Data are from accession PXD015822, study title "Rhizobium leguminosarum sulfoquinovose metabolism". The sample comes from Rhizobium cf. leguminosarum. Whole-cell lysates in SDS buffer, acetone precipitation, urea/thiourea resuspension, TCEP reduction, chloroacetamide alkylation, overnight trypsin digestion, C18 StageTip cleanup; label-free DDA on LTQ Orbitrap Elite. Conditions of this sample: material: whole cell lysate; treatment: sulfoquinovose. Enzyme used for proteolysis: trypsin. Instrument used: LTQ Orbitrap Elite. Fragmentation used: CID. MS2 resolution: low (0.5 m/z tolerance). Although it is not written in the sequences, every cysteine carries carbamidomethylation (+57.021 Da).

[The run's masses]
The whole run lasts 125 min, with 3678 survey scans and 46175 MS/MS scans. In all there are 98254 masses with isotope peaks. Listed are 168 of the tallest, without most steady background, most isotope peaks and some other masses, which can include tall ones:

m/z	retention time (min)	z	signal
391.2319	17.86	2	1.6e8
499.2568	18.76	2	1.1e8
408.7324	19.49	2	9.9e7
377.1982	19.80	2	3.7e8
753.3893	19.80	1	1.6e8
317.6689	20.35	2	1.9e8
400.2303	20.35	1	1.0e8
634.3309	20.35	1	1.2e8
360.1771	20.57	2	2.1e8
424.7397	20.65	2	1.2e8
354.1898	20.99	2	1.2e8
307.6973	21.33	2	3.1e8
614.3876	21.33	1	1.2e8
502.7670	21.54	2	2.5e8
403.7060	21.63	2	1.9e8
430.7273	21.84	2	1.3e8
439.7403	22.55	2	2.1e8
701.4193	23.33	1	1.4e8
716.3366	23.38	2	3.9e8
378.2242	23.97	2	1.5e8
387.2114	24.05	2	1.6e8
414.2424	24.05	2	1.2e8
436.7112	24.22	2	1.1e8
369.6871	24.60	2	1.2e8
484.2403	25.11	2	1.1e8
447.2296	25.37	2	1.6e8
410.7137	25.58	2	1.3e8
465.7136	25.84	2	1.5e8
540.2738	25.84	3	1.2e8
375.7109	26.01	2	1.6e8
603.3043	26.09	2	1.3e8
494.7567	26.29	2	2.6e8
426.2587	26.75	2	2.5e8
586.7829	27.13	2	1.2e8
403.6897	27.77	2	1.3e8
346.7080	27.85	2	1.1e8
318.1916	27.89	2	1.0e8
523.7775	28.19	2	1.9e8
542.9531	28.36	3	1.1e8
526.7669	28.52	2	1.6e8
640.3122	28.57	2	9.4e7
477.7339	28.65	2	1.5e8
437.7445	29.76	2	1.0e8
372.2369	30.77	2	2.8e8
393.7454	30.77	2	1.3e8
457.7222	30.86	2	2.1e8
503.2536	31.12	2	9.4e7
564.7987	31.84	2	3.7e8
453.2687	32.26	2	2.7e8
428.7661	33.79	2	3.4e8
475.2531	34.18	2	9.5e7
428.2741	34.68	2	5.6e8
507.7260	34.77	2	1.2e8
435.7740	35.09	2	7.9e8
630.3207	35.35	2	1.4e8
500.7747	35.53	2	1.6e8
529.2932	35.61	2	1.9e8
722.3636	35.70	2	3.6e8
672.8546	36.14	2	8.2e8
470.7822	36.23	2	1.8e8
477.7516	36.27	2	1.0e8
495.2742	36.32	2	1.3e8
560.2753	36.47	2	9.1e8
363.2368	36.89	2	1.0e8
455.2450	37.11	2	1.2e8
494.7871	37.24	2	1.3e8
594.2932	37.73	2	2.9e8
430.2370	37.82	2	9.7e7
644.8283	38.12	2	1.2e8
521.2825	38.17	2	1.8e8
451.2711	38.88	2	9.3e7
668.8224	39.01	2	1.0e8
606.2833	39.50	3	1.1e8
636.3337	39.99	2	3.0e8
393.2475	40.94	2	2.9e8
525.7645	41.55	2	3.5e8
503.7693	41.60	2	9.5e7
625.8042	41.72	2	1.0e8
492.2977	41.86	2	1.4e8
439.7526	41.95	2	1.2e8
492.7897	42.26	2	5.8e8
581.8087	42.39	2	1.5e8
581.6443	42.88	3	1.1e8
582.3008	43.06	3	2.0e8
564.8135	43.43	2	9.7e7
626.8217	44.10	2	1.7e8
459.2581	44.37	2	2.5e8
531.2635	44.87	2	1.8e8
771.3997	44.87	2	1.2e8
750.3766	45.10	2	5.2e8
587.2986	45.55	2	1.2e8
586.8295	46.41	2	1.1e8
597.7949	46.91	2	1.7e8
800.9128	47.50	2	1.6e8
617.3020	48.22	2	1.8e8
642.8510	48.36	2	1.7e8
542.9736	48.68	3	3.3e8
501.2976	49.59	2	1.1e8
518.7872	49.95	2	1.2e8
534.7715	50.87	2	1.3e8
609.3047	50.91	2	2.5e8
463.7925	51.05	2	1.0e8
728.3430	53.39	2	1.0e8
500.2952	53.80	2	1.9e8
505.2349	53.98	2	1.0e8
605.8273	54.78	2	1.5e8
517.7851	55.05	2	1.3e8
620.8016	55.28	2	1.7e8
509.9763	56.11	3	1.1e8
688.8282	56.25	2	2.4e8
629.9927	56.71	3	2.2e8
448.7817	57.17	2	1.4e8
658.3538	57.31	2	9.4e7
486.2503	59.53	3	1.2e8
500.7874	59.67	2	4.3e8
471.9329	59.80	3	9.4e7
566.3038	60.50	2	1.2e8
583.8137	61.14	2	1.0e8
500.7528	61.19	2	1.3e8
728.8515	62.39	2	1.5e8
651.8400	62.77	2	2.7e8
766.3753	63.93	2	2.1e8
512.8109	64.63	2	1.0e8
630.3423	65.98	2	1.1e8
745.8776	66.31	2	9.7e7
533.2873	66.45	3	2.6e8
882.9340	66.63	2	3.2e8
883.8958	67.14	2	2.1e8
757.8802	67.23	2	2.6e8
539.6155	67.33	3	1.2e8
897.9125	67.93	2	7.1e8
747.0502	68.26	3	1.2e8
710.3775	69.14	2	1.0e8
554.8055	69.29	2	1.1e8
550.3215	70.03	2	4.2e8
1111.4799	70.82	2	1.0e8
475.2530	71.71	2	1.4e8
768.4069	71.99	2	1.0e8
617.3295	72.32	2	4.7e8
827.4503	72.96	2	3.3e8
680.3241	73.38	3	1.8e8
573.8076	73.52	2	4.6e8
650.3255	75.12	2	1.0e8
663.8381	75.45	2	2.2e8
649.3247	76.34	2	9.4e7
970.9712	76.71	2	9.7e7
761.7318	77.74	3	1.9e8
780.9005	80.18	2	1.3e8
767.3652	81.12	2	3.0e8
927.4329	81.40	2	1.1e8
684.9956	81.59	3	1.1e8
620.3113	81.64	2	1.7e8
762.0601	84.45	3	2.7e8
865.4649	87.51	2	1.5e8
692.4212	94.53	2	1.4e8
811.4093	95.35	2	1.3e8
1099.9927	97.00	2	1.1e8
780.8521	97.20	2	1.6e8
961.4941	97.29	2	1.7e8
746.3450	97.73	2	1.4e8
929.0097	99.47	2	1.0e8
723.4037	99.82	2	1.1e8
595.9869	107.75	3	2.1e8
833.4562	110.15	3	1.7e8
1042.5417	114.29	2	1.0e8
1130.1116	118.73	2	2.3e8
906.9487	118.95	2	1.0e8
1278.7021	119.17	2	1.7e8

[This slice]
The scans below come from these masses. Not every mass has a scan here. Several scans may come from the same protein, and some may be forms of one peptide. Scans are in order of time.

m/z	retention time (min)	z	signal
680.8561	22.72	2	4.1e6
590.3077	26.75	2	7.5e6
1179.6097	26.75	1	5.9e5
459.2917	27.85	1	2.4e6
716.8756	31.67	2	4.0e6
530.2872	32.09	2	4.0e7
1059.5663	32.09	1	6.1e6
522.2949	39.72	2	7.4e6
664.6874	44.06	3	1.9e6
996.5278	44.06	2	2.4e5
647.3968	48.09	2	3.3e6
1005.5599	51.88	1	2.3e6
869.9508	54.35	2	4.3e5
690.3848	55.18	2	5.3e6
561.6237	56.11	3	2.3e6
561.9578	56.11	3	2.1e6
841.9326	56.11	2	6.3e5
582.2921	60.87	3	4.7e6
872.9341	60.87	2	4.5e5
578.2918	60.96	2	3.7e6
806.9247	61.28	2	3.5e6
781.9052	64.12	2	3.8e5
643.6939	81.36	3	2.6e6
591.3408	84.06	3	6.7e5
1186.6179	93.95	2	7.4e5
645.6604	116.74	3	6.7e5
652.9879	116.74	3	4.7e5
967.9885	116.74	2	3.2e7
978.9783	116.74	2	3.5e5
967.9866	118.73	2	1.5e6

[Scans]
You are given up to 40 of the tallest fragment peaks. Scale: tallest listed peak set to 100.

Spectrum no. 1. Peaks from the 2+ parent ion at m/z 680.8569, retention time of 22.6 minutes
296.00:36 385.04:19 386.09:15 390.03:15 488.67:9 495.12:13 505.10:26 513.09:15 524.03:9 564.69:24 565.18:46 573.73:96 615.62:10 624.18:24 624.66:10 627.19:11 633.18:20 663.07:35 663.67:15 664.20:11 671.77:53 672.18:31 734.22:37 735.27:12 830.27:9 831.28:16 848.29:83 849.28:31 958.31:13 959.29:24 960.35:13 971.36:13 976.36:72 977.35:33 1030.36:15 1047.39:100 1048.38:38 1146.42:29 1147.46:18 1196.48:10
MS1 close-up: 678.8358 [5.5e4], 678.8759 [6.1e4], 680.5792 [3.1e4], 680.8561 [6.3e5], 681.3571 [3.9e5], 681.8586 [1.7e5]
Peptide: ITVAQNTQDGSVK
Certainty: 99%
From: Photosystem reaction center subunit H (BA011_24345, A0A1B1CFL8, Rhizobium leguminosarum)
Matched peaks:
296.00 36 b3-18
385.04 19 b4
386.09 15 unknown
390.03 15 y4
488.67 9 y9(2+)
495.12 13 b5-18
505.10 26 y5
513.09 15 b5
524.03 9 y10(2+)
564.69 24 y11-18(2+)
565.18 46 unknown
573.73 96 y11(2+)
615.62 10 unknown
624.18 24 y12(2+)
624.66 10 unknown
627.19 11 b6
633.18 20 y6
663.07 35 unknown
663.67 15 unknown
664.20 11 unknown
671.77 53 parent-18(2+)
672.18 31 unknown
734.22 37 y7
735.27 12 y7 isotope
830.27 9 y8-18
831.28 16 y8-17
848.29 83 y8
849.28 31 y8 isotope
958.31 13 y9-18
959.29 24 y9-17
960.35 13 y9-17 isotope
971.36 13 b9
976.36 72 y9
977.35 33 y9 isotope
1030.36 15 y10-17
1047.39 100 y10
1048.38 38 y10 isotope
1146.42 29 y11
1147.46 18 y11 isotope
1196.48 10 b12-18

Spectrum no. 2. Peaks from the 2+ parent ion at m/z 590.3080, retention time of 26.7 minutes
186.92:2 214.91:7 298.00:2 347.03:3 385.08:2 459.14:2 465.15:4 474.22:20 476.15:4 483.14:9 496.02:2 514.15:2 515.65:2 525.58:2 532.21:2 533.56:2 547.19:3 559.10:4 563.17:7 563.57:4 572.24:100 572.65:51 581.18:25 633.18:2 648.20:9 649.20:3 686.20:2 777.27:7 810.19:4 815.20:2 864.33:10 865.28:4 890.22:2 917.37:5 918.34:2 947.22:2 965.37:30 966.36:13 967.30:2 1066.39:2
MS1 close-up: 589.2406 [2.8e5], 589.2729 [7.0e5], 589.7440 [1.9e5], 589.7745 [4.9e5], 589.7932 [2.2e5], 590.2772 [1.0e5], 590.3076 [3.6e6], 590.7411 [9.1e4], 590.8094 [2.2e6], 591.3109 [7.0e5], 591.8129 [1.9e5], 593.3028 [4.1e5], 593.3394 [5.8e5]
Peptide: LTTSETAESLK
Certainty: 99%
From: Photosystem reaction center subunit H (BA011_24345, A0A1B1CFL8, Rhizobium leguminosarum)
Matched peaks:
186.92 2 unknown
214.91 7 b2
298.00 2 b3-18
347.03 3 y3
385.08 2 b4-18
459.14 2 y4-17
465.15 4 unknown
474.22 20 y9-18(2+)
476.15 4 y4
483.14 9 y9(2+)
496.02 2 unknown
514.15 2 b5-18
515.65 2 unknown
525.58 2 unknown
532.21 2 b5
533.56 2 y10(2+)
547.19 3 y5
559.10 4 unknown
563.17 7 unknown
563.57 4 unknown
572.24 100 unknown
572.65 51 unknown
581.18 25 parent-18(2+)
633.18 2 b6
648.20 9 y6
649.20 3 y6 isotope
686.20 2 b7-18
777.27 7 y7
810.19 4 unknown
815.20 2 b8-18
864.33 10 y8
865.28 4 y8 isotope
890.22 2 unknown
917.37 5 unknown
918.34 2 unknown
947.22 2 unknown
965.37 30 y9
966.36 13 y9 isotope
967.30 2 unknown
1066.39 2 y10

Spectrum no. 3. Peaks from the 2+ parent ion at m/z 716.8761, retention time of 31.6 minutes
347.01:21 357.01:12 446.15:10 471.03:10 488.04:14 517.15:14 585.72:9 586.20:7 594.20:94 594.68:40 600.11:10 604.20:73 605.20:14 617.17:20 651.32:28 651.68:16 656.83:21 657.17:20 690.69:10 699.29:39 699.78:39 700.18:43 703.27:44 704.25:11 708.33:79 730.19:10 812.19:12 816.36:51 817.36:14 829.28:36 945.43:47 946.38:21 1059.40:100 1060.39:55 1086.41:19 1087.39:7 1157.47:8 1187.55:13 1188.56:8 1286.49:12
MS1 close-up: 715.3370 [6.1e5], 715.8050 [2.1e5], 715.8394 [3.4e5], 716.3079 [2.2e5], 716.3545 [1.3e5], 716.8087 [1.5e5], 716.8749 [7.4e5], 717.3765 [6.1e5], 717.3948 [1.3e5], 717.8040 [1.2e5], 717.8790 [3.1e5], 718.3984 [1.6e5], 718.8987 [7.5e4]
Peptide: MNKNELVSAVAEK
Certainty: 99%
From: DNA-binding protein HRL53 (P02348, Rhizobium leguminosarum)
Matched peaks:
347.01 21 y3
357.01 12 b3-17
446.15 10 y4
471.03 10 b4-17
488.04 14 b4
517.15 14 y5
585.72 9 unknown
586.20 7 y6-18
594.20 94 y11(2+)
594.68 40 unknown
600.11 10 b5-17
604.20 73 y6
605.20 14 y6 isotope
617.17 20 b5
651.32 28 y12(2+)
651.68 16 unknown
656.83 21 unknown
657.17 20 unknown
690.69 10 unknown
699.29 39 unknown
699.78 39 unknown
700.18 43 unknown
703.27 44 y7
704.25 11 y7 isotope
708.33 79 unknown
730.19 10 b6
812.19 12 b7-17
816.36 51 y8
817.36 14 y8 isotope
829.28 36 b7
945.43 47 y9
946.38 21 y9 isotope
1059.40 100 y10
1060.39 55 y10 isotope
1086.41 19 b10
1087.39 7 b10 isotope
1157.47 8 b11
1187.55 13 y11
1188.56 8 y11 isotope
1286.49 12 b12

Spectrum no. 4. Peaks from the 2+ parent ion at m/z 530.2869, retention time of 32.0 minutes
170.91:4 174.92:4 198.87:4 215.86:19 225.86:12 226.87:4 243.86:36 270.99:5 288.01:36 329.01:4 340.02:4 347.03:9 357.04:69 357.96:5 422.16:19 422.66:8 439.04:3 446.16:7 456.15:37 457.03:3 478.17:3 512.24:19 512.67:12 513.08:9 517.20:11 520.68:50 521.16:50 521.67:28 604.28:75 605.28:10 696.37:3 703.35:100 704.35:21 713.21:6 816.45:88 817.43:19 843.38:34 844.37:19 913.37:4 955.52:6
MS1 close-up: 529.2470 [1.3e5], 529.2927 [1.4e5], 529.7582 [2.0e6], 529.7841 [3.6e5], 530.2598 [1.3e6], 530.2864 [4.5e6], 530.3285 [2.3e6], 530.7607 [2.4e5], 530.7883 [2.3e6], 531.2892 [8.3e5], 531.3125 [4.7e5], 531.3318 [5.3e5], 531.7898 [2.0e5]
Compared with scan 3, this peptide measures about 373.18 Da lighter. Recurring here: scan 3's y3, y4, y5, y6, y7 and y8. Shifted by that mass: scan 3's b5 to 243.86 (b2 here), b6 to 357.04 (b3 here), b7 to 456.15 (b4 here), b10 to 713.21 (b7 here), b12 to 913.37 (b9 here).
Peptide: NELVSAVAEK
Certainty: 99%
From: DNA-binding protein HRL53 (P02348, Rhizobium leguminosarum)
Matched peaks:
170.91 4 unknown
174.92 4 unknown
198.87 4 unknown
215.86 19 unknown
225.86 12 b2-18
226.87 4 unknown
243.86 36 b2
270.99 5 unknown
288.01 36 unknown
329.01 4 unknown
340.02 4 b3-17
347.03 9 y3
357.04 69 b3
357.96 5 b3 isotope
422.16 19 unknown
422.66 8 unknown
439.04 3 b4-17
446.16 7 y4
456.15 37 b4
457.03 3 b4 isotope
478.17 3 unknown
512.24 19 unknown
512.67 12 unknown
513.08 9 unknown
517.20 11 y5
520.68 50 unknown
521.16 50 parent-18(2+)
521.67 28 unknown
604.28 75 y6
605.28 10 y6 isotope
696.37 3 b7-17
703.35 100 y7
704.35 21 y7 isotope
713.21 6 b7
816.45 88 y8
817.43 19 y8 isotope
843.38 34 unknown
844.37 19 unknown
913.37 4 b9
955.52 6 unknown

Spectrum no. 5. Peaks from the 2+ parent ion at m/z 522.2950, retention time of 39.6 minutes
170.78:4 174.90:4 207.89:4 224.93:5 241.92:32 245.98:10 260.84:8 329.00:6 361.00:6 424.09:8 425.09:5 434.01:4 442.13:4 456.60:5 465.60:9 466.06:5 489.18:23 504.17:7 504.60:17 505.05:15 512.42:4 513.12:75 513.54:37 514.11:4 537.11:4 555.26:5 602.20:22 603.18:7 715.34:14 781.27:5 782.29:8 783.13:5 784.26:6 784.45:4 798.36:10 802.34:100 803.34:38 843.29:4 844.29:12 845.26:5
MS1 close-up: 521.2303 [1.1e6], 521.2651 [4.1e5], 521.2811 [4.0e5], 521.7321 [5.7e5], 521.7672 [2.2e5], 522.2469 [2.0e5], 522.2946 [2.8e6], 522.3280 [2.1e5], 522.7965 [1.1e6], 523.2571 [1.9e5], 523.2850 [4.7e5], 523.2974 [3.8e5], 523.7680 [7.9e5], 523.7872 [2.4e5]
Peptide: LQSLLQDAR
Certainty: 99%
From: Multifunctional fusion protein (secD, A0A7Y2W6I0, Rhizobium laguerreae)
Matched peaks:
170.78 4 unknown
174.90 4 y1
207.89 4 unknown
224.93 5 b2-17
241.92 32 b2
245.98 10 y2
260.84 8 unknown
329.00 6 b3
361.00 6 y3
424.09 8 b4-18
425.09 5 unknown
434.01 4 unknown
442.13 4 b4
456.60 5 unknown
465.60 9 y8(2+)
466.06 5 unknown
489.18 23 y4
504.17 7 unknown
504.60 17 unknown
505.05 15 unknown
512.42 4 unknown
513.12 75 parent-18(2+)
513.54 37 unknown
514.11 4 unknown
537.11 4 b5-18
555.26 5 b5
602.20 22 y5
603.18 7 y5 isotope
715.34 14 y6
781.27 5 b7-17
782.29 8 unknown
783.13 5 unknown
784.26 6 y7-18
784.45 4 unknown
798.36 10 b7
802.34 100 y7
803.34 38 y7 isotope
843.29 4 unknown
844.29 12 unknown
845.26 5 unknown

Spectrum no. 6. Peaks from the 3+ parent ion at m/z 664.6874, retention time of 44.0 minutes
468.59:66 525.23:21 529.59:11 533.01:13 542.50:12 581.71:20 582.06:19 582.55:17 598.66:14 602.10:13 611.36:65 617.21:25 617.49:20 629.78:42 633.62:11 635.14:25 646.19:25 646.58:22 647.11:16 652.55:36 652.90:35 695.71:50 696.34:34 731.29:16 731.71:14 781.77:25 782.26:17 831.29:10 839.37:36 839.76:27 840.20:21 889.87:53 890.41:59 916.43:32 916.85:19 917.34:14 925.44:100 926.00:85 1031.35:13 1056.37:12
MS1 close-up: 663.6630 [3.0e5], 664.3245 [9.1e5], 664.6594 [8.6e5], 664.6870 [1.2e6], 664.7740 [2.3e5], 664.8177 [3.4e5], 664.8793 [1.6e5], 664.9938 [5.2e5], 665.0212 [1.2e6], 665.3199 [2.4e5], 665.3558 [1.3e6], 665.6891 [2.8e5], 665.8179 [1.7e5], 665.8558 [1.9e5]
Peptide: AAATDTAVEIIPPEQGRPR
Certainty: 99%
From: Multifunctional fusion protein (secD, A0A7Y2W6I0, Rhizobium laguerreae)
Matched peaks:
468.59 66 unknown
525.23 21 y9(2+)
529.59 11 unknown
533.01 13 unknown
542.50 12 unknown
581.71 20 y10(2+)
582.06 19 unknown
582.55 17 unknown
598.66 14 unknown
602.10 13 b7
611.36 65 unknown
617.21 25 unknown
617.49 20 unknown
629.78 42 unknown
633.62 11 unknown
635.14 25 unknown
646.19 25 unknown
646.58 22 y11(2+)
647.11 16 unknown
652.55 36 unknown
652.90 35 unknown
695.71 50 y12(2+)
696.34 34 unknown
731.29 16 y13(2+)
731.71 14 unknown
781.77 25 unknown
782.26 17 y14(2+)
831.29 10 unknown
839.37 36 y7
839.76 27 y15(2+)
840.20 21 unknown
889.87 53 unknown
890.41 59 y16(2+)
916.43 32 unknown
916.85 19 unknown
917.34 14 unknown
925.44 100 y17(2+)
926.00 85 unknown
1031.35 13 unknown
1056.37 12 b11

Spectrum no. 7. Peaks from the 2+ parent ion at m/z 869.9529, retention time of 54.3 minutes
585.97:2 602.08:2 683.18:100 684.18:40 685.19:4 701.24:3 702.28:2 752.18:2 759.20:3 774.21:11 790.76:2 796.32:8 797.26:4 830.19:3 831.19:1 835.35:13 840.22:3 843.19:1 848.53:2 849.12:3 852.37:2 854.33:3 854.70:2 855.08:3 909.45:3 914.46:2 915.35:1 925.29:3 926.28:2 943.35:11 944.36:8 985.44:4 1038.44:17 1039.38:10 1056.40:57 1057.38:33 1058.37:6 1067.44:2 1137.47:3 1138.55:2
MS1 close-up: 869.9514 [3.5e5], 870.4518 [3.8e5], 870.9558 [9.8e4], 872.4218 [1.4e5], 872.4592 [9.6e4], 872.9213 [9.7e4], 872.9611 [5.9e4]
Peptide: AAATDTAVEIIPPEQGR
Certainty: 90%
From: Multifunctional fusion protein (secD, A0A7Y2W6I0, Rhizobium laguerreae)
Matched peaks:
585.97 2 unknown
602.08 2 unknown
683.18 100 y6
684.18 40 y6 isotope
685.19 4 unknown
701.24 3 b8
702.28 2 unknown
752.18 2 unknown
759.20 3 unknown
774.21 11 unknown
790.76 2 unknown
796.32 8 y7
797.26 4 y7 isotope
830.19 3 b9
831.19 1 b9 isotope
835.35 13 unknown
840.22 3 unknown
843.19 1 unknown
848.53 2 unknown
849.12 3 unknown
852.37 2 unknown
854.33 3 unknown
854.70 2 unknown
855.08 3 unknown
909.45 3 y8
914.46 2 unknown
915.35 1 unknown
925.29 3 b10-18
926.28 2 b10-18 isotope
943.35 11 b10
944.36 8 b10 isotope
985.44 4 unknown
1038.44 17 y9
1039.38 10 y9 isotope
1056.40 57 b11
1057.38 33 b11 isotope
1058.37 6 unknown
1067.44 2 unknown
1137.47 3 y10
1138.55 2 y10 isotope

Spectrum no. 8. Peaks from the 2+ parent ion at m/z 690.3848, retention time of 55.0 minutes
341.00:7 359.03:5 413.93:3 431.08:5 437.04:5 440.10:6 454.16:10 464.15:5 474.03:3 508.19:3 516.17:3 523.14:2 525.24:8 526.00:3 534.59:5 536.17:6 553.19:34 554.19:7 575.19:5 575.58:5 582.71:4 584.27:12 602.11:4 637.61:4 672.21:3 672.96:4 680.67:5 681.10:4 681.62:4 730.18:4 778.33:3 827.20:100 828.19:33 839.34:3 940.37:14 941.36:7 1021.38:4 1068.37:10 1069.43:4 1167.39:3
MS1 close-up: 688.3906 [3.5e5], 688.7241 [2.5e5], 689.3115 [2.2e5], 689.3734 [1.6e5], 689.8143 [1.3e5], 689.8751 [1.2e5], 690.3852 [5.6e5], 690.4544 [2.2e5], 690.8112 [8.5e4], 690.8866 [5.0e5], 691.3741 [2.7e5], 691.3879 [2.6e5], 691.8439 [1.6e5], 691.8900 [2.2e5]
Peptide: VLVQLPGAQDPSR
Certainty: 99%
From: Multifunctional fusion protein (secD, A0A7Y2W6I0, Rhizobium laguerreae)
Matched peaks:
341.00 7 y3-18
359.03 5 y3
413.93 3 unknown
431.08 5 unknown
437.04 5 unknown
440.10 6 b4
454.16 10 unknown
464.15 5 unknown
474.03 3 y4
508.19 3 unknown
516.17 3 unknown
523.14 2 unknown
525.24 8 a5
526.00 3 unknown
534.59 5 y10(2+)
536.17 6 b5-17
553.19 34 b5
554.19 7 b5 isotope
575.19 5 unknown
575.58 5 unknown
582.71 4 unknown
584.27 12 y11(2+)
602.11 4 y5
637.61 4 unknown
672.21 3 unknown
672.96 4 unknown
680.67 5 unknown
681.10 4 unknown
681.62 4 unknown
730.18 4 y7
778.33 3 b8
827.20 100 y8
828.19 33 y8 isotope
839.34 3 unknown
940.37 14 y9
941.36 7 y9 isotope
1021.38 4 b10
1068.37 10 y10
1069.43 4 y10 isotope
1167.39 3 y11

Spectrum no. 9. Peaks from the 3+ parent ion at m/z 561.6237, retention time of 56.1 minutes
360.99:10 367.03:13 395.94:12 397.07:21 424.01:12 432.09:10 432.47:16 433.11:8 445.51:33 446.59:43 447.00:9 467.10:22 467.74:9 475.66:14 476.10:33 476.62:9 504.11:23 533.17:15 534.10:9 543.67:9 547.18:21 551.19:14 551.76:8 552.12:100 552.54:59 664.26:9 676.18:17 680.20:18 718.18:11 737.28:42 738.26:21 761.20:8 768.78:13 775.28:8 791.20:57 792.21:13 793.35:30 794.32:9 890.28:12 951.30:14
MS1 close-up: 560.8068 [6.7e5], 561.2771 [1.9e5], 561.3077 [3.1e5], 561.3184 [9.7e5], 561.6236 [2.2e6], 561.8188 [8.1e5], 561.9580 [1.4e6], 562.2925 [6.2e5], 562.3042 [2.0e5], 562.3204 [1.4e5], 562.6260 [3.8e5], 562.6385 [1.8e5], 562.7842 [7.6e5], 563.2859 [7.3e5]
Peptide: GGSHLVLEVDEADLTK
Certainty: 99%
From: Multifunctional fusion protein (secD, A0A7Y2W6I0, Rhizobium laguerreae)
Matched peaks:
360.99 10 y3
367.03 13 unknown
395.94 12 unknown
397.07 21 b8(2+)
424.01 12 unknown
432.09 10 unknown
432.47 16 unknown
433.11 8 unknown
445.51 33 y8(2+)
446.59 43 b9(2+)
447.00 9 unknown
467.10 22 unknown
467.74 9 unknown
475.66 14 unknown
476.10 33 y4
476.62 9 unknown
504.11 23 b10(2+)
533.17 15 b6-18
534.10 9 unknown
543.67 9 unknown
547.18 21 y5
551.19 14 b6
551.76 8 unknown
552.12 100 unknown
552.54 59 unknown
664.26 9 b7
676.18 17 y6
680.20 18 unknown
718.18 11 b14(2+)
737.28 42 unknown
738.26 21 unknown
761.20 8 unknown
768.78 13 b15(2+)
775.28 8 b8-18
791.20 57 y7
792.21 13 y7 isotope
793.35 30 b8
794.32 9 b8 isotope
890.28 12 y8
951.30 14 unknown

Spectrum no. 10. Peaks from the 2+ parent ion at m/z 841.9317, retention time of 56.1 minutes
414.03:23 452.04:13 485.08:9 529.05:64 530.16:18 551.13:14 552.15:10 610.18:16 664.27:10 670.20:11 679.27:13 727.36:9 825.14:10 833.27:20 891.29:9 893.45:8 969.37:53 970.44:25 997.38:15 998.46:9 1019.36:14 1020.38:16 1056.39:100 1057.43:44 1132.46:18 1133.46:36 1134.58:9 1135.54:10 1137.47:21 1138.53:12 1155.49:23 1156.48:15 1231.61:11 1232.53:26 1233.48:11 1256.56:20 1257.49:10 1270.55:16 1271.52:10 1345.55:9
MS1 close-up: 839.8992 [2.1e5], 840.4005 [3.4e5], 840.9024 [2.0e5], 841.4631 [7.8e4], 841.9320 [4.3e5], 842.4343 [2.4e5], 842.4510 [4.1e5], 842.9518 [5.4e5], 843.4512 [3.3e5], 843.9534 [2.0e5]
Peptide: GGSHLVLEVDEADLTK
Certainty: 60%
From: Multifunctional fusion protein (secD, A0A7Y2W6I0, Rhizobium laguerreae), if the peptide is right
Matched peaks:
414.03 23 unknown
452.04 13 b5
485.08 9 unknown
529.05 64 unknown
530.16 18 unknown
551.13 14 b6
552.15 10 unknown
610.18 16 unknown
664.27 10 b7
670.20 11 unknown
679.27 13 unknown
727.36 9 unknown
825.14 10 unknown
833.27 20 unknown
891.29 9 unknown
893.45 8 unknown
969.37 53 unknown
970.44 25 unknown
997.38 15 unknown
998.46 9 unknown
1019.36 14 y9
1020.38 16 unknown
1056.39 100 unknown
1057.43 44 unknown
1132.46 18 y10
1133.46 36 unknown
1134.58 9 unknown
1135.54 10 unknown
1137.47 21 unknown
1138.53 12 unknown
1155.49 23 unknown
1156.48 15 unknown
1231.61 11 y11
1232.53 26 unknown
1233.48 11 unknown
1256.56 20 unknown
1257.49 10 unknown
1270.55 16 unknown
1271.52 10 unknown
1345.55 9 unknown

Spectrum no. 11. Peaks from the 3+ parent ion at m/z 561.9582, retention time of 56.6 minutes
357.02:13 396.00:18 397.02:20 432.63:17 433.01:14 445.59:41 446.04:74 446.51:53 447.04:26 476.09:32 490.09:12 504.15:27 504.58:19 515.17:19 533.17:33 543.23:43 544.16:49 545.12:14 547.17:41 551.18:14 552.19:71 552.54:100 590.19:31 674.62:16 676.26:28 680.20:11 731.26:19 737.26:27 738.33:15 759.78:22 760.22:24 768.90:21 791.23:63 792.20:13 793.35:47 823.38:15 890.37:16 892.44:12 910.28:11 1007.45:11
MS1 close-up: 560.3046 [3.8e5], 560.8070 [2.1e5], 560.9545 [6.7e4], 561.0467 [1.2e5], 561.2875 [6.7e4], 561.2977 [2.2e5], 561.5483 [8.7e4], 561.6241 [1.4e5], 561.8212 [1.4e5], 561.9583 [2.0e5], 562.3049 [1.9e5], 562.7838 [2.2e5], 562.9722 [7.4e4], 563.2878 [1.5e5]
Peptide: GGSHLVLEVDEADLTK isolated at M+1
Certainty: 90%
From: Multifunctional fusion protein (secD, A0A7Y2W6I0, Rhizobium laguerreae)
Matched peaks:
357.02 13 unknown
396.00 18 unknown
397.02 20 b8(2+)
432.63 17 unknown
433.01 14 unknown
445.59 41 unknown
446.04 74 y8(2+)
446.51 53 b9(2+)
447.04 26 unknown
476.09 32 y4
490.09 12 unknown
504.15 27 b10(2+)
504.58 19 unknown
515.17 19 unknown
533.17 33 b6-18
543.23 43 unknown
544.16 49 unknown
545.12 14 unknown
547.17 41 y5
551.18 14 b6
552.19 71 unknown
552.54 100 unknown
590.19 31 unknown
674.62 16 unknown
676.26 28 y6
680.20 11 unknown
731.26 19 unknown
737.26 27 unknown
738.33 15 unknown
759.78 22 b15-18(2+)
760.22 24 unknown
768.90 21 b15(2+)
791.23 63 y7
792.20 13 y7 isotope
793.35 47 b8
823.38 15 unknown
890.37 16 y8
892.44 12 b9
910.28 11 unknown
1007.45 11 b10

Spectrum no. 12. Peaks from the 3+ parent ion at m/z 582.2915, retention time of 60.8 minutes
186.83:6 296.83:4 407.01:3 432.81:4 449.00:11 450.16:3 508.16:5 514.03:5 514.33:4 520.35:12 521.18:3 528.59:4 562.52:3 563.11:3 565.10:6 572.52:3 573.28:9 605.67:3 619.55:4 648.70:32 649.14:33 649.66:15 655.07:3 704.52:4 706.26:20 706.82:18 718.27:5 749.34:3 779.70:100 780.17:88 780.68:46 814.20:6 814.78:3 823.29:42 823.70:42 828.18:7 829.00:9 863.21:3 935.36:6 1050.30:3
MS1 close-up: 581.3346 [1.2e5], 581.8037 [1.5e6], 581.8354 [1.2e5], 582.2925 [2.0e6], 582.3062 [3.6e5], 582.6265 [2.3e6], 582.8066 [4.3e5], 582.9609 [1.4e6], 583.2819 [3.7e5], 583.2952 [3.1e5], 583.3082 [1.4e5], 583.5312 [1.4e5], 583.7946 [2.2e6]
Peptide: VSFDPNTHEPIVSFR
Certainty: 99%
From: Multifunctional fusion protein (secD, A0A7Y2W6I0, Rhizobium laguerreae)
Matched peaks:
186.83 6 b2
296.83 4 unknown
407.01 3 unknown
432.81 4 unknown
449.00 11 b4
450.16 3 b4 isotope
508.16 5 y4
514.03 5 unknown
514.33 4 unknown
520.35 12 y13(3+)
521.18 3 unknown
528.59 4 unknown
562.52 3 b10(2+)
563.11 3 unknown
565.10 6 unknown
572.52 3 unknown
573.28 9 unknown
605.67 3 unknown
619.55 4 unknown
648.70 32 unknown
649.14 33 y11(2+)
649.66 15 unknown
655.07 3 unknown
704.52 4 unknown
706.26 20 y12(2+)
706.82 18 unknown
718.27 5 y6
749.34 3 unknown
779.70 100 y13(2+)
780.17 88 unknown
780.68 46 unknown
814.20 6 unknown
814.78 3 unknown
823.29 42 unknown
823.70 42 y14(2+)
828.18 7 unknown
829.00 9 unknown
863.21 3 unknown
935.36 6 unknown
1050.30 3 unknown

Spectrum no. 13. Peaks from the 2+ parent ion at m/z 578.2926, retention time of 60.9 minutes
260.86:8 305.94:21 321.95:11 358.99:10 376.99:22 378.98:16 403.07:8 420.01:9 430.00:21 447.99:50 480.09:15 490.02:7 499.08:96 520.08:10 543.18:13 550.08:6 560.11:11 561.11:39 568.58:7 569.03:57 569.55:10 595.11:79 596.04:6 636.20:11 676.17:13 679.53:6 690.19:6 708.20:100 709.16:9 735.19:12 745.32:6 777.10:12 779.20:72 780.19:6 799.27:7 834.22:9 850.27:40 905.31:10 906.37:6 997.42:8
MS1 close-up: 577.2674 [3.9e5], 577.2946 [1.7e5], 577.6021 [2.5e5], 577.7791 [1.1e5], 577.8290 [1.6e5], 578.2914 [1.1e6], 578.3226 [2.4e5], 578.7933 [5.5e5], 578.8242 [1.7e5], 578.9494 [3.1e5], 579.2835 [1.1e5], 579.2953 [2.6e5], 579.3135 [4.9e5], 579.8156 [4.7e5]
Peptide: SAFAAIDTGFR
Certainty: 99%
From: Multifunctional fusion protein (secD, A0A7Y2W6I0, Rhizobium laguerreae)
Matched peaks:
260.86 8 unknown
305.94 21 b3
321.95 11 y2
358.99 10 b4-18
376.99 22 b4
378.98 16 y3
403.07 8 unknown
420.01 9 a5
430.00 21 b5-18
447.99 50 b5
480.09 15 y4
490.02 7 y9-18(2+)
499.08 96 y9(2+)
520.08 10 unknown
543.18 13 b6-18
550.08 6 unknown
560.11 11 unknown
561.11 39 b6
568.58 7 unknown
569.03 57 parent-18(2+)
569.55 10 unknown
595.11 79 y5
596.04 6 y5 isotope
636.20 11 unknown
676.17 13 b7
679.53 6 unknown
690.19 6 y6-18
708.20 100 y6
709.16 9 y6 isotope
735.19 12 unknown
745.32 6 unknown
777.10 12 b8
779.20 72 y7
780.19 6 y7 isotope
799.27 7 unknown
834.22 9 b9
850.27 40 y8
905.31 10 unknown
906.37 6 unknown
997.42 8 y9

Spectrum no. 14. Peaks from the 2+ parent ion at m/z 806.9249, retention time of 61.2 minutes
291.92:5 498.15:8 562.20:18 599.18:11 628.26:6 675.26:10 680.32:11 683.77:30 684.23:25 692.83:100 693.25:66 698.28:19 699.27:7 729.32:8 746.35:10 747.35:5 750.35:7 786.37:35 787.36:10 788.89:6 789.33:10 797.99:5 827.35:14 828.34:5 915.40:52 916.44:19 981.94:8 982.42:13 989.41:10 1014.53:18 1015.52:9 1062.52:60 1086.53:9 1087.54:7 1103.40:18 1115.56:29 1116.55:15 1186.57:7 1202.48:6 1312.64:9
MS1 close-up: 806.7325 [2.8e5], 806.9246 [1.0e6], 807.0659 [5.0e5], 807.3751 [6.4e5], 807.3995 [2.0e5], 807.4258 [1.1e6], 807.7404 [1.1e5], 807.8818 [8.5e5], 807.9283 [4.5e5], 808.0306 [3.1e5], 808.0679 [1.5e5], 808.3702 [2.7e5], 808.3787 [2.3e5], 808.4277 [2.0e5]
Peptide: IDPTATVEGTDVIGPK
Certainty: 99%
From: Multifunctional fusion protein (secD, A0A7Y2W6I0, Rhizobium laguerreae)
Matched peaks:
291.92 5 unknown
498.15 8 b5
562.20 18 unknown
599.18 11 b6
628.26 6 y6
675.26 10 unknown
680.32 11 b7-18
683.77 30 y14-18(2+)
684.23 25 unknown
692.83 100 y14(2+)
693.25 66 unknown
698.28 19 b7
699.27 7 b7 isotope
729.32 8 y7
746.35 10 unknown
747.35 5 unknown
750.35 7 y15(2+)
786.37 35 y8
787.36 10 y8 isotope
788.89 6 unknown
789.33 10 unknown
797.99 5 parent-18(2+)
827.35 14 b8
828.34 5 b8 isotope
915.40 52 y9
916.44 19 y9 isotope
981.94 8 unknown
982.42 13 unknown
989.41 10 unknown
1014.53 18 y10
1015.52 9 y10 isotope
1062.52 60 unknown
1086.53 9 unknown
1087.54 7 unknown
1103.40 18 unknown
1115.56 29 y11
1116.55 15 y11 isotope
1186.57 7 y12
1202.48 6 unknown
1312.64 9 b13

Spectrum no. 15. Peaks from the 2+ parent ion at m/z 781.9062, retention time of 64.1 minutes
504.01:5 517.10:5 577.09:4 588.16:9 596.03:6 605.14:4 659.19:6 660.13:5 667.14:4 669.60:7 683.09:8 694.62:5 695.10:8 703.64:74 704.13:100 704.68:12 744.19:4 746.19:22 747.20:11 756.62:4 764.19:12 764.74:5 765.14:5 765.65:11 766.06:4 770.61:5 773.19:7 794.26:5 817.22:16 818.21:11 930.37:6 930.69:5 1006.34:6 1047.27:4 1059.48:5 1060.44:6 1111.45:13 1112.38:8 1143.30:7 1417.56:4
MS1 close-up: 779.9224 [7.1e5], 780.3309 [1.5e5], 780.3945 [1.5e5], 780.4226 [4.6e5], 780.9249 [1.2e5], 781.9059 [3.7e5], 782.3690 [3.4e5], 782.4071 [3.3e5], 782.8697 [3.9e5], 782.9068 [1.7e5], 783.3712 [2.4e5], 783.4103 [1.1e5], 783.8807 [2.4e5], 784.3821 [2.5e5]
Peptide: GVPSYEIASAAQELK
Certainty: 99%
From: Lytic transglycosylase catalytic (CUJ84_Chr001240, A0A2K9Z0A2, Rhizobium leguminosarum)
Matched peaks:
504.01 5 b5
517.10 5 y4
577.09 4 unknown
588.16 9 y5
596.03 6 unknown
605.14 4 a6
659.19 6 y6
660.13 5 unknown
667.14 4 unknown
669.60 7 unknown
683.09 8 unknown
694.62 5 unknown
695.10 8 unknown
703.64 74 unknown
704.13 100 y13(2+)
704.68 12 unknown
744.19 4 y14-18(2+)
746.19 22 y7 or b7
747.20 11 unknown
756.62 4 unknown
764.19 12 unknown
764.74 5 unknown
765.14 5 unknown
765.65 11 unknown
766.06 4 unknown
770.61 5 unknown
773.19 7 unknown
794.26 5 unknown
817.22 16 b8 or y8
818.21 11 unknown
930.37 6 y9
930.69 5 unknown
1006.34 6 unknown
1047.27 4 unknown
1059.48 5 y10
1060.44 6 unknown
1111.45 13 unknown
1112.38 8 unknown
1143.30 7 unknown
1417.56 4 unknown

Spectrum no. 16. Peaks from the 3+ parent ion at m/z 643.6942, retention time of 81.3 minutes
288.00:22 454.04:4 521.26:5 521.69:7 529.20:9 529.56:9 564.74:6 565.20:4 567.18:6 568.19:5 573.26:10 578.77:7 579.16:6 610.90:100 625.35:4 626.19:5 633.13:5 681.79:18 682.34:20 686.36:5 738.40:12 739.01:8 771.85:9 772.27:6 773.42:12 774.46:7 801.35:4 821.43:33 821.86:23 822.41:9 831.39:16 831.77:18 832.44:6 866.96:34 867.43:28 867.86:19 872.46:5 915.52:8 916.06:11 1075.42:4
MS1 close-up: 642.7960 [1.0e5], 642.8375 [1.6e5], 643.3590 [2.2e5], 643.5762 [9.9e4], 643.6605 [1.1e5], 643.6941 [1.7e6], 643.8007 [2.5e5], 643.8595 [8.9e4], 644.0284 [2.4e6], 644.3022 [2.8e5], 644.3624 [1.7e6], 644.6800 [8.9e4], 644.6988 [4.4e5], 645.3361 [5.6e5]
Peptide: VPAWLPHQQVSLGLDLR
Certainty: 99%
From: Multifunctional fusion protein (secD, A0A7Y2W6I0, Rhizobium laguerreae)
Matched peaks:
288.00 22 y2
454.04 4 b4
521.26 5 unknown
521.69 7 unknown
529.20 9 b9(2+)
529.56 9 unknown
564.74 6 y10(2+)
565.20 4 unknown
567.18 6 b5
568.19 5 unknown
573.26 10 y5
578.77 7 b10(2+)
579.16 6 unknown
610.90 100 y16(3+)
625.35 4 unknown
626.19 5 unknown
633.13 5 unknown
681.79 18 unknown
682.34 20 y12(2+)
686.36 5 y6
738.40 12 y13(2+)
739.01 8 unknown
771.85 9 unknown
772.27 6 unknown
773.42 12 y7
774.46 7 y7 isotope
801.35 4 b7
821.43 33 b15(2+)
821.86 23 unknown
822.41 9 unknown
831.39 16 unknown
831.77 18 y14(2+)
832.44 6 unknown
866.96 34 y15(2+)
867.43 28 unknown
867.86 19 unknown
872.46 5 y8
915.52 8 y16(2+)
916.06 11 unknown
1075.42 4 unknown

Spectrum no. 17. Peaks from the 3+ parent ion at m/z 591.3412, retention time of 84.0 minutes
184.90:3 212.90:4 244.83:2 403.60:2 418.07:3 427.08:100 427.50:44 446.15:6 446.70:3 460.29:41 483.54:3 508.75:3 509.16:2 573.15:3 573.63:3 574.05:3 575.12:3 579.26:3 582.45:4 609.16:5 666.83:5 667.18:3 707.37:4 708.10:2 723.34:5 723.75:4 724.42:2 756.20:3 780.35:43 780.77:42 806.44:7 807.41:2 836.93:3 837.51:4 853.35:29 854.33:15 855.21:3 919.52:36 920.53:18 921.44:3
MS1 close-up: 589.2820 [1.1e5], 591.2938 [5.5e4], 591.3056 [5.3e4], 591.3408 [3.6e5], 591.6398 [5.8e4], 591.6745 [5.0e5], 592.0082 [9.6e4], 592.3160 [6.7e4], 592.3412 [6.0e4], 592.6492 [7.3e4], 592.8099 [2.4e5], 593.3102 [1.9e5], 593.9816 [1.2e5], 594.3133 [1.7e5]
Peptide: VLNIRPLIPFSPYDK
Certainty: 99%
From: Multifunctional fusion protein (secD, A0A7Y2W6I0, Rhizobium laguerreae)
Matched peaks:
184.90 3 unknown
212.90 4 unknown
244.83 2 unknown
403.60 2 b7(2+)
418.07 3 unknown
427.08 100 y7(2+)
427.50 44 unknown
446.15 6 unknown
446.70 3 unknown
460.29 41 b8(2+)
483.54 3 unknown
508.75 3 b9(2+)
509.16 2 unknown
573.15 3 unknown
573.63 3 unknown
574.05 3 unknown
575.12 3 unknown
579.26 3 b5-17
582.45 4 b10(2+)
609.16 5 y5
666.83 5 y11(2+)
667.18 3 unknown
707.37 4 unknown
708.10 2 unknown
723.34 5 y12(2+)
723.75 4 unknown
724.42 2 unknown
756.20 3 y6
780.35 43 y13(2+)
780.77 42 unknown
806.44 7 b7
807.41 2 b7 isotope
836.93 3 y14(2+)
837.51 4 unknown
853.35 29 y7
854.33 15 y7 isotope
855.21 3 unknown
919.52 36 b8
920.53 18 b8 isotope
921.44 3 unknown

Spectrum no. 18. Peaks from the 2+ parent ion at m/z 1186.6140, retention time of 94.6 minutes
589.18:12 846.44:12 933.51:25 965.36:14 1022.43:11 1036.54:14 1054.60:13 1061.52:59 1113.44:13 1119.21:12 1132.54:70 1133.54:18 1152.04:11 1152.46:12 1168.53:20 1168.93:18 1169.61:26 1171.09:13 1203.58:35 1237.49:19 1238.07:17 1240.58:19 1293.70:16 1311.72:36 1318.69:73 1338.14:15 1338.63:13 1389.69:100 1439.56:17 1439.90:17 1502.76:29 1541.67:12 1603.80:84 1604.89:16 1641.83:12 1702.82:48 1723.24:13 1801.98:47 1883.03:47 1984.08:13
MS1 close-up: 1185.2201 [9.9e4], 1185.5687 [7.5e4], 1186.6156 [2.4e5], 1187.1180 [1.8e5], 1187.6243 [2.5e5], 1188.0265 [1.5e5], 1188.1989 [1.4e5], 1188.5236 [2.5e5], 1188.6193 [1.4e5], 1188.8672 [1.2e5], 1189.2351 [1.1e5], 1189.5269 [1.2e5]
Peptide: SQNQIVVTLADAAQSDAAVTELK
Certainty: 99%
From: Multifunctional fusion protein (secD, A0A7Y2W6I0, Rhizobium laguerreae)
Matched peaks:
589.18 12 y5
846.44 12 y8
933.51 25 y9
965.36 14 unknown
1022.43 11 unknown
1036.54 14 b10-18
1054.60 13 b10
1061.52 59 y10
1113.44 13 unknown
1119.21 12 unknown
1132.54 70 y11
1133.54 18 y11 isotope
1152.04 11 unknown
1152.46 12 unknown
1168.53 20 unknown
1168.93 18 unknown
1169.61 26 b11
1171.09 13 unknown
1203.58 35 y12
1237.49 19 unknown
1238.07 17 unknown
1240.58 19 b12
1293.70 16 b13-18
1311.72 36 b13
1318.69 73 y13
1338.14 15 unknown
1338.63 13 unknown
1389.69 100 y14
1439.56 17 unknown
1439.90 17 unknown
1502.76 29 y15
1541.67 12 unknown
1603.80 84 y16
1604.89 16 y16 isotope
1641.83 12 b16
1702.82 48 y17
1723.24 13 unknown
1801.98 47 y18
1883.03 47 b19
1984.08 13 b20

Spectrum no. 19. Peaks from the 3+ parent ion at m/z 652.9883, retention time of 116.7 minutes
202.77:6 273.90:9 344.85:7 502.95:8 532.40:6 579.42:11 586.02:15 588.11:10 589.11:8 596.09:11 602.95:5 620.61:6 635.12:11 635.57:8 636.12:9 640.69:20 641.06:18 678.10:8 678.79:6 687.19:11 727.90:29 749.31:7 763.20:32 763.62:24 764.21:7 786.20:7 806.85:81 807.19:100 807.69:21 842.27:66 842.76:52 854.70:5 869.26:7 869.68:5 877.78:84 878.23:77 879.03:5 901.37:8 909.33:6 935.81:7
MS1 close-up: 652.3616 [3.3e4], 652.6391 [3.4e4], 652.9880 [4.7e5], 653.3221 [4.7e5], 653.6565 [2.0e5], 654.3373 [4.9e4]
Peptide: SDAASAVDAVFDVVQAELK, carrying a sodium ion in place of a proton (+21.982 Da) at an undetermined site
Certainty: 90%
From: DNA-binding protein HRL53 (P02348, Rhizobium leguminosarum)
Matched peaks:
202.77 6 b2
273.90 9 b3
344.85 7 b4
502.95 8 b6
532.40 6 unknown
579.42 11 unknown
586.02 15 b12(2+)
588.11 10 y5
589.11 8 unknown
596.09 11 unknown
602.95 5 unknown
620.61 6 unknown
635.12 11 unknown
635.57 8 b13(2+)
636.12 9 unknown
640.69 20 unknown
641.06 18 unknown
678.10 8 y12(2+)
678.79 6 unknown
687.19 11 y6
727.90 29 y13(2+)
749.31 7 b15(2+)
763.20 32 y14(2+)
763.62 24 unknown
764.21 7 unknown
786.20 7 y7
806.85 81 unknown
807.19 100 y15(2+)
807.69 21 unknown
842.27 66 y16(2+)
842.76 52 unknown
854.70 5 unknown
869.26 7 unknown
869.68 5 unknown
877.78 84 y17(2+)
878.23 77 unknown
879.03 5 unknown
901.37 8 y8
909.33 6 b10
935.81 7 y18(2+)

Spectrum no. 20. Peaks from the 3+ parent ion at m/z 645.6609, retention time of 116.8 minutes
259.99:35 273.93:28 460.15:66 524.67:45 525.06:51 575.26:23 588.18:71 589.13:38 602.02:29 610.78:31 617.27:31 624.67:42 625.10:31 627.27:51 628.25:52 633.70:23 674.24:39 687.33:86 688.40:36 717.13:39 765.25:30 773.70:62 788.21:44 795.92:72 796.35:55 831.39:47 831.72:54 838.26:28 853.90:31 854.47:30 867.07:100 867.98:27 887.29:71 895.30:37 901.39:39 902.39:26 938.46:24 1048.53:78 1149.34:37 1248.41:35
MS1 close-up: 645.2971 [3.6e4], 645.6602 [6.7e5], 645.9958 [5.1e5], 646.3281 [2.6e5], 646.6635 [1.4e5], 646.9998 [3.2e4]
Compared with scan 19, this peptide measures about 21.98 Da lighter. The peaks in common include that scan's b3, y5, y6 and y8. Shifted by that mass, divided by the ion's charge: scan 19's b10 to 887.29, b12(2+) to 575.26, b13(2+) to 624.67, y15(2+) to 795.92, y16(2+) to 831.72.
Peptide: SDAASAVDAVFDVVQAELK
Certainty: 99%
From: DNA-binding protein HRL53 (P02348, Rhizobium leguminosarum)
Matched peaks:
259.99 35 y2
273.93 28 b3
460.15 66 y4
524.67 45 unknown
525.06 51 y9(2+)
575.26 23 b12(2+)
588.18 71 y5
589.13 38 unknown
602.02 29 b7
610.78 31 unknown
617.27 31 unknown
624.67 42 b13(2+)
625.10 31 unknown
627.27 51 unknown
628.25 52 unknown
633.70 23 unknown
674.24 39 b14(2+)
687.33 86 y6
688.40 36 y6 isotope
717.13 39 b8 or y13(2+)
765.25 30 unknown
773.70 62 b16(2+)
788.21 44 b9
795.92 72 y15(2+)
796.35 55 unknown
831.39 47 unknown
831.72 54 y16(2+)
838.26 28 b17(2+)
853.90 31 unknown
854.47 30 unknown
867.07 100 y17(2+)
867.98 27 unknown
887.29 71 b10
895.30 37 b18(2+)
901.39 39 y8
902.39 26 y8 isotope
938.46 24 unknown
1048.53 78 y9
1149.34 37 b12
1248.41 35 b13

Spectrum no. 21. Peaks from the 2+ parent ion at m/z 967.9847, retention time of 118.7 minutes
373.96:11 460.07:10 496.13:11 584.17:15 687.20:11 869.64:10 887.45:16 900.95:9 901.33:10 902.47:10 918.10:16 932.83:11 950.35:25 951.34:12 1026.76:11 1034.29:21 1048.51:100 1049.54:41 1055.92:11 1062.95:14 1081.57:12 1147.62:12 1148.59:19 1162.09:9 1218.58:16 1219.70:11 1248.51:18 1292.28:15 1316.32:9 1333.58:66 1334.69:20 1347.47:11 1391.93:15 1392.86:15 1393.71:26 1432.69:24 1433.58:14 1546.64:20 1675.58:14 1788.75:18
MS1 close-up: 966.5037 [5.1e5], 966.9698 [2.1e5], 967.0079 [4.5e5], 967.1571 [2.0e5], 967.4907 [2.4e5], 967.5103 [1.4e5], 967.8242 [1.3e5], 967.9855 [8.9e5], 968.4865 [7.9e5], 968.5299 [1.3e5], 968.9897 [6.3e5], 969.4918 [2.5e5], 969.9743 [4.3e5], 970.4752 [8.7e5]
Same neutral mass as scan 20, in a different charge state, but 2 min later. Recurring here: that scan's b10, b13, y4, y6, y8 and y9.
Peptide: SDAASAVDAVFDVVQAELK
Certainty: 99%
From: DNA-binding protein HRL53 (P02348, Rhizobium leguminosarum)
Matched peaks:
373.96 11 unknown
460.07 10 y4
496.13 11 unknown
584.17 15 b7-18
687.20 11 y6
869.64 10 unknown
887.45 16 b10
900.95 9 unknown
901.33 10 y8
902.47 10 unknown
918.10 16 unknown
932.83 11 unknown
950.35 25 unknown
951.34 12 unknown
1026.76 11 unknown
1034.29 21 b11
1048.51 100 y9
1049.54 41 y9 isotope
1055.92 11 unknown
1062.95 14 unknown
1081.57 12 unknown
1147.62 12 y10
1148.59 19 unknown
1162.09 9 unknown
1218.58 16 y11
1219.70 11 y11 isotope
1248.51 18 b13
1292.28 15 unknown
1316.32 9 unknown
1333.58 66 y12
1334.69 20 y12 isotope
1347.47 11 b14
1391.93 15 unknown
1392.86 15 unknown
1393.71 26 unknown
1432.69 24 y13
1433.58 14 y13 isotope
1546.64 20 b16
1675.58 14 b17
1788.75 18 b18

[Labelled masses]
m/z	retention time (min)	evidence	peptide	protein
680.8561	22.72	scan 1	ITVAQNTQDGSVK	Photosystem reaction center subunit H (A0A1B1CFL8)
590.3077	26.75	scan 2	LTTSETAESLK	Photosystem reaction center subunit H (A0A1B1CFL8)
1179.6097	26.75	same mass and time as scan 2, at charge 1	LTTSETAESLK	Photosystem reaction center subunit H (A0A1B1CFL8)
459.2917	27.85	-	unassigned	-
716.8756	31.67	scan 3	MNKNELVSAVAEK	DNA-binding protein HRL53 (P02348)
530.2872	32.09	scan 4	NELVSAVAEK	DNA-binding protein HRL53 (P02348)
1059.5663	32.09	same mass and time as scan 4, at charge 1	NELVSAVAEK	DNA-binding protein HRL53 (P02348)
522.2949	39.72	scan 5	LQSLLQDAR	secD
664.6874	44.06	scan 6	AAATDTAVEIIPPEQGRPR	secD
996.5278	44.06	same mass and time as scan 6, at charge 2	AAATDTAVEIIPPEQGRPR	secD
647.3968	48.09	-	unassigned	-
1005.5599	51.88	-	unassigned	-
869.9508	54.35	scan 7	AAATDTAVEIIPPEQGR	secD
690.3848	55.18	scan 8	VLVQLPGAQDPSR	secD
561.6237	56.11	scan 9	GGSHLVLEVDEADLTK	secD
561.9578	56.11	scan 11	GGSHLVLEVDEADLTK isolated at M+1	secD
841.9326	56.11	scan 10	GGSHLVLEVDEADLTK (uncertain)	secD, if the peptide is right
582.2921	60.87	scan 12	VSFDPNTHEPIVSFR	secD
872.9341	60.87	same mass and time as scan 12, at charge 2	VSFDPNTHEPIVSFR	secD
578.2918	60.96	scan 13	SAFAAIDTGFR	secD
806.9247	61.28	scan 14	IDPTATVEGTDVIGPK	secD
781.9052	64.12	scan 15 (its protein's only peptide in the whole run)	GVPSYEIASAAQELK	Lytic transglycosylase catalytic (A0A2K9Z0A2) (rests on one peptide)
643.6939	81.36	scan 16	VPAWLPHQQVSLGLDLR	secD
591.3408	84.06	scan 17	VLNIRPLIPFSPYDK	secD
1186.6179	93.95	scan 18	SQNQIVVTLADAAQSDAAVTELK	secD
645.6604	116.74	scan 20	SDAASAVDAVFDVVQAELK	DNA-binding protein HRL53 (P02348)
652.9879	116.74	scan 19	SDAASAVDAVFDVVQAELK with a sodium ion in place of a proton (+21.982 Da); the site is not settled	DNA-binding protein HRL53 (P02348)
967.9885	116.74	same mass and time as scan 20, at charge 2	SDAASAVDAVFDVVQAELK	DNA-binding protein HRL53 (P02348)
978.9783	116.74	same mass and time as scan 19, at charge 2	SDAASAVDAVFDVVQAELK, carrying a sodium ion in place of a proton (+21.982 Da) at an undetermined site	DNA-binding protein HRL53 (P02348)
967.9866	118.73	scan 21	SDAASAVDAVFDVVQAELK	DNA-binding protein HRL53 (P02348)

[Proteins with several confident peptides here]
- Scans 1 and 2: 2 peptides of Photosystem reaction center subunit H (BA011_24345, A0A1B1CFL8, Rhizobium leguminosarum). These scans cover residues 145-168 of its 203 residues.
- Scans 3, 4, 19, 20 and 21: 3 peptides of DNA-binding protein HRL53 (P02348, Rhizobium leguminosarum). These scans cover residues 1-13 and 19-37 of its 91 residues.
- Scans 5, 6, 7, 8, 9, 11, 12, 13, 14, 16, 17 and 18: 11 peptides of Multifunctional fusion protein (secD, A0A7Y2W6I0, Rhizobium laguerreae). These scans cover residues 35-67, 70-78, 94-116, 188-200, 255-269, 443-453, 518-532, 639-654 and 826-844 of its 848 residues. Scan 10 may belong here too.